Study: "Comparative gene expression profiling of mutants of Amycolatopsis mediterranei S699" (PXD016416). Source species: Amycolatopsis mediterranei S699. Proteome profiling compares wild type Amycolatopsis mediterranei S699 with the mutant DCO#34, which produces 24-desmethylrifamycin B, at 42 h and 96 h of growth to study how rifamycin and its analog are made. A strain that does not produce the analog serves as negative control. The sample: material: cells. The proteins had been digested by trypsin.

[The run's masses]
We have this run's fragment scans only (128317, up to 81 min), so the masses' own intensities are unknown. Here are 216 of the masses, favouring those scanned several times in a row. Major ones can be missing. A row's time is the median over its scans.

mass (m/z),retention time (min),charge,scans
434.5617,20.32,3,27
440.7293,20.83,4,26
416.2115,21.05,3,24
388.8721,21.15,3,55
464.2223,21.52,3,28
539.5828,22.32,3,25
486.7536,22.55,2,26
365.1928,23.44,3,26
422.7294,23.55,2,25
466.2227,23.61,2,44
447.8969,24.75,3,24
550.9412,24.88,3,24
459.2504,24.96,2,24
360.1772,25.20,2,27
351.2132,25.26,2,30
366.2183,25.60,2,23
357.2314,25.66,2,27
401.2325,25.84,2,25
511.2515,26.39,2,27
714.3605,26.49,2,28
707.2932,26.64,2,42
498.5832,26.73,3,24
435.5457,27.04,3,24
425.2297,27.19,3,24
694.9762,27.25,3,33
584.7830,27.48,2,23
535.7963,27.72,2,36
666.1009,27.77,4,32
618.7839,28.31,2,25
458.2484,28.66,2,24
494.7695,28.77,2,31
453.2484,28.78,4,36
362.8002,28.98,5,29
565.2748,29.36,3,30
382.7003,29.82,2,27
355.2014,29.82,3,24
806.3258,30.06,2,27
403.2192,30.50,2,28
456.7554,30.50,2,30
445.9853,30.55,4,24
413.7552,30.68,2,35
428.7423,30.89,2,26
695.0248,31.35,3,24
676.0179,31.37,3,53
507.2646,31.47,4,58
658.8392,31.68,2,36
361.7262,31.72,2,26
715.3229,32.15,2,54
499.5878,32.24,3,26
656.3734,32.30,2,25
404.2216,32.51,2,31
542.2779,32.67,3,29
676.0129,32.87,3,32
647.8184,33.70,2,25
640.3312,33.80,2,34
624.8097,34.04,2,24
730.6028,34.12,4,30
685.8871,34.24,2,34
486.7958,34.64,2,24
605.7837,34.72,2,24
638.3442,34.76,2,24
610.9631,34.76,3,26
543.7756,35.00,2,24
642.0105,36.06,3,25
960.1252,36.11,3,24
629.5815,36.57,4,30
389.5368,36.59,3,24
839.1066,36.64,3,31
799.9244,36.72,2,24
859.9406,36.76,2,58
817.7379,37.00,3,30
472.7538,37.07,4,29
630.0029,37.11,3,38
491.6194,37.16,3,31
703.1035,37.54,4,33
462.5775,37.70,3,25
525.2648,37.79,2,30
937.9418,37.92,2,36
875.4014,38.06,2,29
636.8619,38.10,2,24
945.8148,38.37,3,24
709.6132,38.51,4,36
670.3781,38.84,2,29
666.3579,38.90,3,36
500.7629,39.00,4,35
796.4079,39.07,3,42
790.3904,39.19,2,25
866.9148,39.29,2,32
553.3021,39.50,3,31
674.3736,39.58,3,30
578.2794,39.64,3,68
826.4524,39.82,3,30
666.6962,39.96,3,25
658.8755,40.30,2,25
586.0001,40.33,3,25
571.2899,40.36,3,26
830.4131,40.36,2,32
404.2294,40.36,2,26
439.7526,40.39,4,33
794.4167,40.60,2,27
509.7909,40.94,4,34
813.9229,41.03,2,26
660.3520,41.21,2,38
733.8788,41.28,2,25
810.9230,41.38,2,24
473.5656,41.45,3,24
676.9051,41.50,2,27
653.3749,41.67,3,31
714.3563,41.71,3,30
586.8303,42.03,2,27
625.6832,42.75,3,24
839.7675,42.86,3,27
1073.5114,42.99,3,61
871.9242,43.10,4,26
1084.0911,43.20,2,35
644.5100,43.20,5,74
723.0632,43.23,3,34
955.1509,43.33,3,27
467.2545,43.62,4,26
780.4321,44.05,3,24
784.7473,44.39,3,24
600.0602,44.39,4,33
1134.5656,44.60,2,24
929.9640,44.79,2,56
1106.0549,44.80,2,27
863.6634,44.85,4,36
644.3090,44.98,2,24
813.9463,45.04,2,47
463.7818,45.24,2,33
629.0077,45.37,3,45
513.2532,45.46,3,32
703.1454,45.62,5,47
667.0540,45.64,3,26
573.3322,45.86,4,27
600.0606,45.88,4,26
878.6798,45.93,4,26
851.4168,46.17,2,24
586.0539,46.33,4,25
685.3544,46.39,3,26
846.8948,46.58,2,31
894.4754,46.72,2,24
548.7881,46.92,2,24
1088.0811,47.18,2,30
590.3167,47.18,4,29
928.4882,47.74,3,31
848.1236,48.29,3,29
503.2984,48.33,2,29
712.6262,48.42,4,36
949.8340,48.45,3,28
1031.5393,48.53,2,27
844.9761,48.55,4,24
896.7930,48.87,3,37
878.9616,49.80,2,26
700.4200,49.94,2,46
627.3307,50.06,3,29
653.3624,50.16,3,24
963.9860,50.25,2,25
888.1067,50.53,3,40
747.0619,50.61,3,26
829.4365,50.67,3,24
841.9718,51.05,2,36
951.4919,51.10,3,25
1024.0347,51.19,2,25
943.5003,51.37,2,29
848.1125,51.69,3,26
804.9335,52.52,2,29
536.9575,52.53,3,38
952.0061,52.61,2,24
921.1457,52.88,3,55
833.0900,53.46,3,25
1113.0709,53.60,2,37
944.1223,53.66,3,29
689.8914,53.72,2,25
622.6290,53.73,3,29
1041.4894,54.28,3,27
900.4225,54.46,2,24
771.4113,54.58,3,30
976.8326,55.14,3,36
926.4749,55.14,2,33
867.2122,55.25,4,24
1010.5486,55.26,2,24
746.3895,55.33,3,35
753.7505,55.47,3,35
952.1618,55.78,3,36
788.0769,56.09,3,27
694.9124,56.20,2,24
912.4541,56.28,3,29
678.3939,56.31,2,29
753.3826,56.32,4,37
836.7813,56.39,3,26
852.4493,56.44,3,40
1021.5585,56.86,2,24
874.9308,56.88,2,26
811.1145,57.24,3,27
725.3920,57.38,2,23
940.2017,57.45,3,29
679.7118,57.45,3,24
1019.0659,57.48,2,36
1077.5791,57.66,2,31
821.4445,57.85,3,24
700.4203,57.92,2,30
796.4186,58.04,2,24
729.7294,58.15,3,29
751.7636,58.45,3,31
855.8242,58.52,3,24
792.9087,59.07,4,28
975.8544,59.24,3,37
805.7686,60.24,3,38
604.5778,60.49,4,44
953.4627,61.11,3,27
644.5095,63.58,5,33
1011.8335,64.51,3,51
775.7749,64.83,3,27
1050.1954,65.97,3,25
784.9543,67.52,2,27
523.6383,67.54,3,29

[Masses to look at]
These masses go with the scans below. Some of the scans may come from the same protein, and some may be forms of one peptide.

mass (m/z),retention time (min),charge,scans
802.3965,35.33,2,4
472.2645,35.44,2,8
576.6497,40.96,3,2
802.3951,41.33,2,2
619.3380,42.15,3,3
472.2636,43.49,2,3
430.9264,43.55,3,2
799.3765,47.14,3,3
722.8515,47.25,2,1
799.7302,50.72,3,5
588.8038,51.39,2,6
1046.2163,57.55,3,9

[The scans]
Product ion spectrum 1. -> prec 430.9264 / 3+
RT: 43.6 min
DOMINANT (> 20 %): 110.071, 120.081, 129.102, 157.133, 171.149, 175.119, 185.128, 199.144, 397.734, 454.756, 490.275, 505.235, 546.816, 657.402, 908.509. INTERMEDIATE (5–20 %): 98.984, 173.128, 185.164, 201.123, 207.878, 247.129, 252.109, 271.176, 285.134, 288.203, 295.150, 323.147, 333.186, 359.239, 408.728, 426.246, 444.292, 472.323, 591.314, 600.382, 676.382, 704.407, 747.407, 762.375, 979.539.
Peak assignments: immonium H = 110.071; int IA-28 = 157.133; a2 = 171.149; y1 = 175.119; int IA = 185.128; b2 = 199.144; int GGH = 252.109; y2-17 = 271.176; y2 = 288.203; int HGQ = 323.147; y3 = 359.239; y7(2+) = 397.734; y8(2+) = 426.246; y9(2+) = 454.756; y4 = 472.323; y10(2+) = 490.275; y11(2+) = 546.816; y5 = 600.382; y6 = 657.402; y9 = 908.509; y10 = 979.539
Proposed sequence: VVIAGGHGQIALR - 99%

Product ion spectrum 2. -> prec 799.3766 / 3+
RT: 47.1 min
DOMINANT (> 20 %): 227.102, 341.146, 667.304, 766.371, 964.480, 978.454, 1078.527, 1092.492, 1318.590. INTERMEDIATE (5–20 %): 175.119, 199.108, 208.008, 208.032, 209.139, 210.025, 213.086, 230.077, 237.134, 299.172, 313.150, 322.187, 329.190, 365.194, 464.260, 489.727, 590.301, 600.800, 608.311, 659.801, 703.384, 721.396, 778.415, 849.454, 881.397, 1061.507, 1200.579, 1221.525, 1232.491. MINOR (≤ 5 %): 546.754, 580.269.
Peak assignments: y1 = 175.119; int PE-28 = 199.108; a2 = 209.139; int PD = 213.086; int PE = 227.102; int DN = 230.077; b2 = 237.134; y2 = 322.187; int NPE = 341.146; b3 = 365.194; b4 = 464.260; y8(2+) = 489.727; y9(2+) = 546.754; y4 = 580.269; b6-18 = 590.301; b6 = 608.311; y11(2+) = 659.801; y5 = 667.304; b7-18 = 703.384; b7 = 721.396; y6 = 766.371; b8 = 778.415; b9 = 849.454; y7 = 881.397; b10 = 964.480; y8 = 978.454; b11-17 = 1061.507; b11 = 1078.527; y9 = 1092.492; y10 = 1221.525; y11 = 1318.590
Proposed sequence: HVQVGSIGADNPENPDVSEEFR - 99%

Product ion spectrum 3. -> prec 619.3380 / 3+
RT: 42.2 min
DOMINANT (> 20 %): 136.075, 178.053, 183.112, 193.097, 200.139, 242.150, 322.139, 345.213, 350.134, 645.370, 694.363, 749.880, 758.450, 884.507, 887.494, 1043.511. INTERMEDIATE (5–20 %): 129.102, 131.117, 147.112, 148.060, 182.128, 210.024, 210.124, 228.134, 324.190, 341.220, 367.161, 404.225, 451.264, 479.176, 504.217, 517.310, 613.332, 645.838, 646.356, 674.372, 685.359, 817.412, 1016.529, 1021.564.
Peak assignments: y1-18 = 129.102; y1 = 147.112; a2 = 200.139; b2-18 = 210.124; b2 = 228.134; int LQ = 242.150; b3-17 = 324.190; b3 = 341.220; y3 = 345.213; int PGPD = 367.161; b4-18 = 451.264; int PGPDH = 504.217; parent-18(3+) = 613.332; y12(2+) = 645.838; y6 = 674.372; y13-18(2+) = 685.359; y13(2+) = 694.363; y14-17(2+) = 749.880; b8-18 = 817.412; y8 = 884.507; y9 = 1021.564
Proposed sequence: QVLQPGPDHPITVEPTK - 99%

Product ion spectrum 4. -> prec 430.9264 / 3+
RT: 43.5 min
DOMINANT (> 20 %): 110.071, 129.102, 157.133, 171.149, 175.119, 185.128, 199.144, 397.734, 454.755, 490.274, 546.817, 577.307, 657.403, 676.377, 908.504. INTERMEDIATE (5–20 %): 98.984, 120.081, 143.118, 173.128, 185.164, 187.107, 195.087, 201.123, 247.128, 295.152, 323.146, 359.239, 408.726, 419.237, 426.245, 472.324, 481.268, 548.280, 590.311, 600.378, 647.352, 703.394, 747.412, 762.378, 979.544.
The same precursor as scan 1 and at about the same time. Recurring here: scan 1's y6, y7(2+), y8(2+), y9, y9(2+), y10, y10(2+) and y11(2+).
Peak assignments: immonium H = 110.071; int IA-28 = 157.133; a2 = 171.149; y1 = 175.119; int IA = 185.128; int GH = 195.087; b2 = 199.144; int HGQ = 323.146; y3 = 359.239; y7(2+) = 397.734; y8(2+) = 426.245; y9(2+) = 454.755; y4 = 472.324; y10(2+) = 490.274; y11(2+) = 546.817; y5 = 600.378; y6 = 657.403; y9 = 908.504; y10 = 979.544
Proposed sequence: VVIAGGHGQIALR - 99%

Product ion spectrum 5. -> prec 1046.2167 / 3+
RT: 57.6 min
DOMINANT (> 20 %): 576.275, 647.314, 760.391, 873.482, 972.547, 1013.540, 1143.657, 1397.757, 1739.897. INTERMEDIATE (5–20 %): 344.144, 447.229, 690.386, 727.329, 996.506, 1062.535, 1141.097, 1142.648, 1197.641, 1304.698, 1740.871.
Peak assignments: b3 = 344.144; y4 = 447.229; y5 = 576.275; y6 = 647.314; y14-18(2+) = 690.386; y7 = 760.391; y8 = 873.482; y9 = 972.547; b8-17 = 996.506; b8 = 1013.540; y21(2+) = 1062.535; y11 = 1142.648; y14 = 1397.757
Proposed sequence: DLDWTILRPGQLTDDPGTGLVLLAENTGR - 90%

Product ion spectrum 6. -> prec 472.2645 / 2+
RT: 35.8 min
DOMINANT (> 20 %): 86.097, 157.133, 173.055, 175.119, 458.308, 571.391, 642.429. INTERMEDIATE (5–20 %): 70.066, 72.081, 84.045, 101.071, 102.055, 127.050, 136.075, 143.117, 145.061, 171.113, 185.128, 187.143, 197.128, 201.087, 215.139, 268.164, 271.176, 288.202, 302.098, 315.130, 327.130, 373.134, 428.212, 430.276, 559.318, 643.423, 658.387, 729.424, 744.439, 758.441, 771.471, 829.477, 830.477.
Peak assignments: immonium E-18 = 84.045; immonium L/I = 86.097; immonium E = 102.055; int IG-28 = 143.117; a2 = 145.061; int AI-28 = 157.133; int IG = 171.113; b2 = 173.055; y1 = 175.119; int AI = 185.128; int EA = 201.087; y2-17 = 271.176; y2 = 288.202; b3 = 302.098; b4 = 373.134; y4 = 458.308; y5 = 571.391; y6 = 642.429; y7 = 771.471
Proposed sequence: GDEAIGIIR - 99%

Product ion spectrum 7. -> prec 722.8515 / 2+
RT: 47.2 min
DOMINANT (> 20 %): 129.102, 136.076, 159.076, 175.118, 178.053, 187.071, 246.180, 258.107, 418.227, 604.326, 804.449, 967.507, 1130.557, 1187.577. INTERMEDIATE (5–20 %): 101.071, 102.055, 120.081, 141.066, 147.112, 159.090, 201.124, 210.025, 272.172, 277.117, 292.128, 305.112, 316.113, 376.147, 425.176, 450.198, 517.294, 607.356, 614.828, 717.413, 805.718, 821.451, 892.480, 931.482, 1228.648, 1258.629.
Peak assignments: immonium E = 102.055; y1-18 = 129.102; immonium Y = 136.076; y1 = 147.112; a2 = 159.076; b2 = 187.071; int SL = 201.124; y2 = 246.180; b3 = 258.107; int AGY = 292.128; y4 = 418.227; y5 = 517.294; y6 = 604.326; y7 = 717.413; y8 = 804.449; y9 = 967.507; y10 = 1130.557; y11 = 1187.577; y12 = 1258.629
Proposed sequence: GEAGYYSLSVGDVK - 99%

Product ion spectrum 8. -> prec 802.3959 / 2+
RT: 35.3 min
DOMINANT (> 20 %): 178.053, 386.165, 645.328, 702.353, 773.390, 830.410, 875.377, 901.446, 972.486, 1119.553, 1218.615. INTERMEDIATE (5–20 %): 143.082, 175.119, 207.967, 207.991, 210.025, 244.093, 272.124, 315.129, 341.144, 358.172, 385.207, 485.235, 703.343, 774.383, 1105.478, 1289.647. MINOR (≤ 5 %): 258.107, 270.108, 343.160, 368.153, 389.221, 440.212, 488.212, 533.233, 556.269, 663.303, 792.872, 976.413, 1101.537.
Peak assignments: y1 = 175.119; b3 = 244.093; int ADA = 258.107; b4 = 315.129; a5 = 358.172; b5-18 = 368.153; b5 = 386.165; int AAVF = 389.221; b6 = 485.235; y7 = 645.328; y8 = 702.353; b8 = 703.343; y9 = 773.390; b9 = 774.383; y10 = 830.410; y11 = 901.446; y12 = 972.486; y13-18 = 1101.537; y13 = 1119.553; y14 = 1218.615; y15 = 1289.647
Proposed sequence: GADAAVFAAGAGPGSGTAR - 99%
Likely co-fragmented peptide: AAELLETPDGSDASAR (2+), giving b2 = 143.082; b3 = 272.124; b4 = 385.207; y7 = 663.303; y11 = 1105.478

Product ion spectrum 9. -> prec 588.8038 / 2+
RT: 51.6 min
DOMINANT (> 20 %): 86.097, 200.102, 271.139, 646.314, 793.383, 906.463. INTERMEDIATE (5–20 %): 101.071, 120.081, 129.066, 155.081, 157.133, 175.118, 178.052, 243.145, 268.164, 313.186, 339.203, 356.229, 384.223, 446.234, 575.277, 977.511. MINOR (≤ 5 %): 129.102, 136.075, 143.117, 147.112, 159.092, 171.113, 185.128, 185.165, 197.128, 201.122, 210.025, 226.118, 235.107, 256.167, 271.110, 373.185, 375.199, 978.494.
Peak assignments: immonium L/I = 86.097; a2 = 101.071; immonium F = 120.081; b2 = 129.066; int AL-28 = 157.133; y1 = 175.118; int AL = 185.128; b3 = 200.102; a4 = 243.145; int AAL = 256.167; b4 = 271.139; a5 = 356.229; y3 = 375.199; b5 = 384.223; y4 = 446.234; y5 = 575.277; y6 = 646.314; y7 = 793.383; y8 = 906.463; y9 = 977.511
Proposed sequence: GAAALFAEAAER - 99%

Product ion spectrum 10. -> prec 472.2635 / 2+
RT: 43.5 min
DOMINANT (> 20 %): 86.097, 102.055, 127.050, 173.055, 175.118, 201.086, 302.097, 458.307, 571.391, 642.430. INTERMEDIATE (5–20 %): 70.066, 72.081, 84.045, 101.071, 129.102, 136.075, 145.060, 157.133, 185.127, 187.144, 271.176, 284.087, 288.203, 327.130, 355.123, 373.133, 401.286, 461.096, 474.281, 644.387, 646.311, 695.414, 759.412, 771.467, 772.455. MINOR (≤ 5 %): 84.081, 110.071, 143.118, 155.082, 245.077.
The same precursor as scan 6, but 8 min later. Recurring here: that scan's b3, b4, y1, y2, y4, y5, y6 and y7.
Peak assignments: immonium E-18 = 84.045; immonium L/I = 86.097; immonium E = 102.055; a2 = 145.060; int AI-28 = 157.133; b2 = 173.055; y1 = 175.118; int AI = 185.127; int EA = 201.086; int DE = 245.077; y2-17 = 271.176; b3-18 = 284.087; y2 = 288.203; b3 = 302.097; b4-18 = 355.123; b4 = 373.133; y3 = 401.286; y4 = 458.307; y5 = 571.391; y6 = 642.430; y7 = 771.467
Proposed sequence: GDEAIGIIR - 99%

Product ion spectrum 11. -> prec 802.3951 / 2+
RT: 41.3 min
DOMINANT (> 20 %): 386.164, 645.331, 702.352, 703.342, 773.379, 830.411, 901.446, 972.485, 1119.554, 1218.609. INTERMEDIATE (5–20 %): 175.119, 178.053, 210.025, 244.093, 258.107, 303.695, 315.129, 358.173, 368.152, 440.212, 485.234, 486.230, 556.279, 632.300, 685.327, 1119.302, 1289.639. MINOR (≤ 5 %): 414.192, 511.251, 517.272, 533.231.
Same precursor as scan 8, but 6 min later. The peaks in common include scan 8's y7, y8, y9, y10, y11, y12, y13 and y14.
Peak assignments: y1 = 175.119; b3 = 244.093; int ADA = 258.107; b4 = 315.129; a5 = 358.173; b5-18 = 368.152; b5 = 386.164; b6 = 485.234; b7 = 632.300; y7 = 645.331; b8-18 = 685.327; y8 = 702.352; b8 = 703.342; y9 = 773.379; y10 = 830.411; y11 = 901.446; y12 = 972.485; y13 = 1119.554; y14 = 1218.609
Proposed sequence: GADAAVFAAGAGPGSGTAR - 99%

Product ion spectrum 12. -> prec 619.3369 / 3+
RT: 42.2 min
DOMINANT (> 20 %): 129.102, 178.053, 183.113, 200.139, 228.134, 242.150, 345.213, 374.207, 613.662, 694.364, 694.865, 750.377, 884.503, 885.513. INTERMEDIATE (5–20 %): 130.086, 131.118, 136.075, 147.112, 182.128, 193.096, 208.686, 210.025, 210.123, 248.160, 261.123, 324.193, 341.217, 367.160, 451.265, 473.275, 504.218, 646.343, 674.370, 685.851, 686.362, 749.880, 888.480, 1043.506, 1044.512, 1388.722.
Same precursor as scan 3 and at about the same time. Shared peaks include scan 3's b2, b3, y1, y3, y6, y8 and y13(2+).
Peak assignments: y1-18 = 129.102; y1-17 = 130.086; y1 = 147.112; a2 = 200.139; b2-18 = 210.123; b2 = 228.134; y2 = 248.160; b3-17 = 324.193; b3 = 341.217; y3 = 345.213; int PGPD = 367.160; b4-18 = 451.265; int PGPDH = 504.218; parent-17(3+) = 613.662; y6 = 674.370; y13-17(2+) = 685.851; y13(2+) = 694.364; y14-17(2+) = 749.880; y14-17(2+) M+1 = 750.377; y8 = 884.503; y8 M+1 = 885.513
Proposed sequence: QVLQPGPDHPITVEPTK - 99%

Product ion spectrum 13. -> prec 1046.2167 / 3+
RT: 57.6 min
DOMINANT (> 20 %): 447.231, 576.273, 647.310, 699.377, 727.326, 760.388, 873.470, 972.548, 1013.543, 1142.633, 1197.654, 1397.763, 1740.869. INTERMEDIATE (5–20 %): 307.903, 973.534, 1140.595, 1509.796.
Same precursor as scan 5 and at about the same time. Shared peaks include scan 5's y4, y5, y6, y7, y8, y9, y11 and y14.
Peak assignments: y4 = 447.231; y5 = 576.273; y6 = 647.310; y14(2+) = 699.377; y7 = 760.388; y8 = 873.470; y9 = 972.548; b8 = 1013.543; y22(2+) = 1140.595; y11 = 1142.633; y14 = 1397.763; b13 = 1509.796
Proposed sequence: DLDWTILRPGQLTDDPGTGLVLLAENTGR - 90%

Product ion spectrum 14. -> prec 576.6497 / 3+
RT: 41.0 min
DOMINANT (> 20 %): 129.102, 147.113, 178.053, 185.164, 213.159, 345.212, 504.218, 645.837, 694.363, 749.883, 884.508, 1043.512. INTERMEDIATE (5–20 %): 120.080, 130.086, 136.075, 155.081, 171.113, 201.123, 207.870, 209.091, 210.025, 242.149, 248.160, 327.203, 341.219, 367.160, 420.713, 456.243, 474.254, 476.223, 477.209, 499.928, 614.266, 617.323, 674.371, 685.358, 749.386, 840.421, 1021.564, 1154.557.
Compared with scan 12, this peptide measures about 128.06 Da lighter. The peaks in common include scan 12's y1, y2, y3, y6, y8 and y13(2+). Moved by the same mass: that scan's b3 to 213.159 (b2 here).
Peak assignments: y1-18 = 129.102; y1-17 = 130.086; y1 = 147.113; int PG = 155.081; a2 = 185.164; int TV = 201.123; b2 = 213.159; int LQ = 242.149; y2 = 248.160; y3-18 = 327.203; b3 = 341.219; y3 = 345.212; int PGPD = 367.160; y4-18 = 456.243; y4 = 474.254; int PGPDH = 504.218; y11(2+) = 617.323; y12(2+) = 645.837; y6 = 674.371; y13-18(2+) = 685.358; y13(2+) = 694.363; y14-18(2+) = 749.386; y14-17(2+) = 749.883; y8 = 884.508; y9 = 1021.564
Proposed sequence: VLQPGPDHPITVEPTK - 99%

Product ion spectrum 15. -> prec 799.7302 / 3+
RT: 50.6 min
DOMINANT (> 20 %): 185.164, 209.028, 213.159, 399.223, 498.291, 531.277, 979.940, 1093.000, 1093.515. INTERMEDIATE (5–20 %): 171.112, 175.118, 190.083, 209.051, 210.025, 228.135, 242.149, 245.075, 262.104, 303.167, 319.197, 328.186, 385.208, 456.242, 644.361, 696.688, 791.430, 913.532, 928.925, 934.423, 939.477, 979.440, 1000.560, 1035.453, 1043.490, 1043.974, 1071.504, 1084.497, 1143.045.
Peak assignments: none
Proposed sequence: unidentified

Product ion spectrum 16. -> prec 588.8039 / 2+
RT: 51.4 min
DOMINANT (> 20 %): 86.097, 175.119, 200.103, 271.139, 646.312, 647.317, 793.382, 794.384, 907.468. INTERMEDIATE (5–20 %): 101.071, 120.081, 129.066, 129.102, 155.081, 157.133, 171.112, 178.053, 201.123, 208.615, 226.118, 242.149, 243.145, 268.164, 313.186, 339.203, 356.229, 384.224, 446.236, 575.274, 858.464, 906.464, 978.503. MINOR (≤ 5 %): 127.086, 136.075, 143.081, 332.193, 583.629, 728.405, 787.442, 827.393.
Same precursor as scan 9 and at about the same time. Shared peaks include scan 9's b4, b5, y1, y4, y5, y6, y7 and y8.
Peak assignments: immonium L/I = 86.097; a2 = 101.071; immonium F = 120.081; b2 = 129.066; int AA = 143.081; y1 = 175.119; b3 = 200.103; a4 = 243.145; b4 = 271.139; int ALF = 332.193; a5 = 356.229; b5 = 384.224; y4 = 446.236; y5 = 575.274; y6 = 646.312; y7 = 793.382; y8 = 906.464
Proposed sequence: GAAALFAEAAER - 99%

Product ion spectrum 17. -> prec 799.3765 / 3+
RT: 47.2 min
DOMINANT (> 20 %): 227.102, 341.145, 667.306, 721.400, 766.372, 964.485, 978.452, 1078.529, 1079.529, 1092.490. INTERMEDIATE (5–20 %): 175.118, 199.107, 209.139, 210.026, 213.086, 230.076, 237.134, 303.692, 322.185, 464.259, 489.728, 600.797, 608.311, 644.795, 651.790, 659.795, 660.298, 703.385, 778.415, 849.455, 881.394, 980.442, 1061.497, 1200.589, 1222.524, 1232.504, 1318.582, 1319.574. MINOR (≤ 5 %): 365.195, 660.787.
Same precursor as scan 2 and at about the same time. Recurring here: that scan's y5, y6, y7, y8, y8(2+), y9, y11 and y11(2+).
Peak assignments: y1 = 175.118; int PE-28 = 199.107; a2 = 209.139; int PD = 213.086; int PE = 227.102; int DN = 230.076; b2 = 237.134; y2 = 322.185; int NPE = 341.145; b3 = 365.195; b4 = 464.259; y8(2+) = 489.728; b6 = 608.311; y11(2+) = 659.795; y5 = 667.306; b7-18 = 703.385; b7 = 721.400; y6 = 766.372; b8 = 778.415; b9 = 849.455; y7 = 881.394; b10 = 964.485; y8 = 978.452; b11-17 = 1061.497; b11 = 1078.529; b11 M+1 = 1079.529; y9 = 1092.490; y11 = 1318.582; y11 M+1 = 1319.574
Proposed sequence: HVQVGSIGADNPENPDVSEEFR - 99%

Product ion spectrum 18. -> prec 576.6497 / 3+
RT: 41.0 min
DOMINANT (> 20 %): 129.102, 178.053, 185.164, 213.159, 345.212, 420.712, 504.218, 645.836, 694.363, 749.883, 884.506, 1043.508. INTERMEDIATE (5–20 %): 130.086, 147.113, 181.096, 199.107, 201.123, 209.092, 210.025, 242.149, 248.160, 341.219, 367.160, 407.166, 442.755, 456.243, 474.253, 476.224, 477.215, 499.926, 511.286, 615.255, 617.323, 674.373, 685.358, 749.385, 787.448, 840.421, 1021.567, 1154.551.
The same precursor as scan 14 and at about the same time. Recurring here: scan 14's y3, y4, y6, y8, y9, y11(2+), y12(2+) and y13(2+).
Peak assignments: y1-18 = 129.102; y1-17 = 130.086; y1 = 147.113; int PT-18 = 181.096; a2 = 185.164; int PT = 199.107; int TV = 201.123; b2 = 213.159; int LQ = 242.149; y2 = 248.160; b3 = 341.219; y3 = 345.212; int PGPD = 367.160; int GPDH = 407.166; y8(2+) = 442.755; y4-18 = 456.243; y4 = 474.253; int PGPDH = 504.218; y9(2+) = 511.286; y11(2+) = 617.323; y12(2+) = 645.836; y6 = 674.373; y13-18(2+) = 685.358; y13(2+) = 694.363; y14-18(2+) = 749.385; y14-17(2+) = 749.883; y7 = 787.448; y8 = 884.506; y9 = 1021.567
Proposed sequence: VLQPGPDHPITVEPTK - 99%

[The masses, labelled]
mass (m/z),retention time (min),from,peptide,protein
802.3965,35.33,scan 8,GADAAVFAAGAGPGSGTAR,NADH-flavin reductase (A0A9R0U593)
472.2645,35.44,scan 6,GDEAIGIIR,NADH-flavin reductase (A0A9R0U593)
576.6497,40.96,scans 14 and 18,VLQPGPDHPITVEPTK,DUF427 domain-containing protein (A0A9R0NT49)
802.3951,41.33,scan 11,GADAAVFAAGAGPGSGTAR,NADH-flavin reductase (A0A9R0U593)
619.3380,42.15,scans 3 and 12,QVLQPGPDHPITVEPTK,DUF427 domain-containing protein (A0A9R0NT49)
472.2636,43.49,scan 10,GDEAIGIIR,NADH-flavin reductase (A0A9R0U593)
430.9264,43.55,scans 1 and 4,VVIAGGHGQIALR,NADH-flavin reductase (A0A9R0U593)
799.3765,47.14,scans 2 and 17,HVQVGSIGADNPENPDVSEEFR,NADH-flavin reductase (A0A9R0U593)
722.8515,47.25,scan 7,GEAGYYSLSVGDVK,DUF427 domain-containing protein (A0A9R0NT49)
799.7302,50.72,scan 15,not assigned,-
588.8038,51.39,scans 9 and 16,GAAALFAEAAER,NADH-flavin reductase (A0A9R0U593)
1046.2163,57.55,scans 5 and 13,DLDWTILRPGQLTDDPGTGLVLLAENTGR,NADH-flavin reductase (A0A9R0U593)

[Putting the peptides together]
- Scans 1, 2, 4, 5, 6, 8, 9, 10, 11, 13, 16 and 17: 6 peptides of NADH-flavin reductase (RAM_00405, A0A9R0U593). These scans cover residues 3-15, 24-32, 66-84, 91-102, 108-129 and 146-174 of its 216 residues.
- Scans 3, 7, 12, 14 and 18: 3 peptides of DUF427 domain-containing protein (RAM_08210, A0A9R0NT49). These scans cover residues 4-20 and 75-88 of its 125 residues.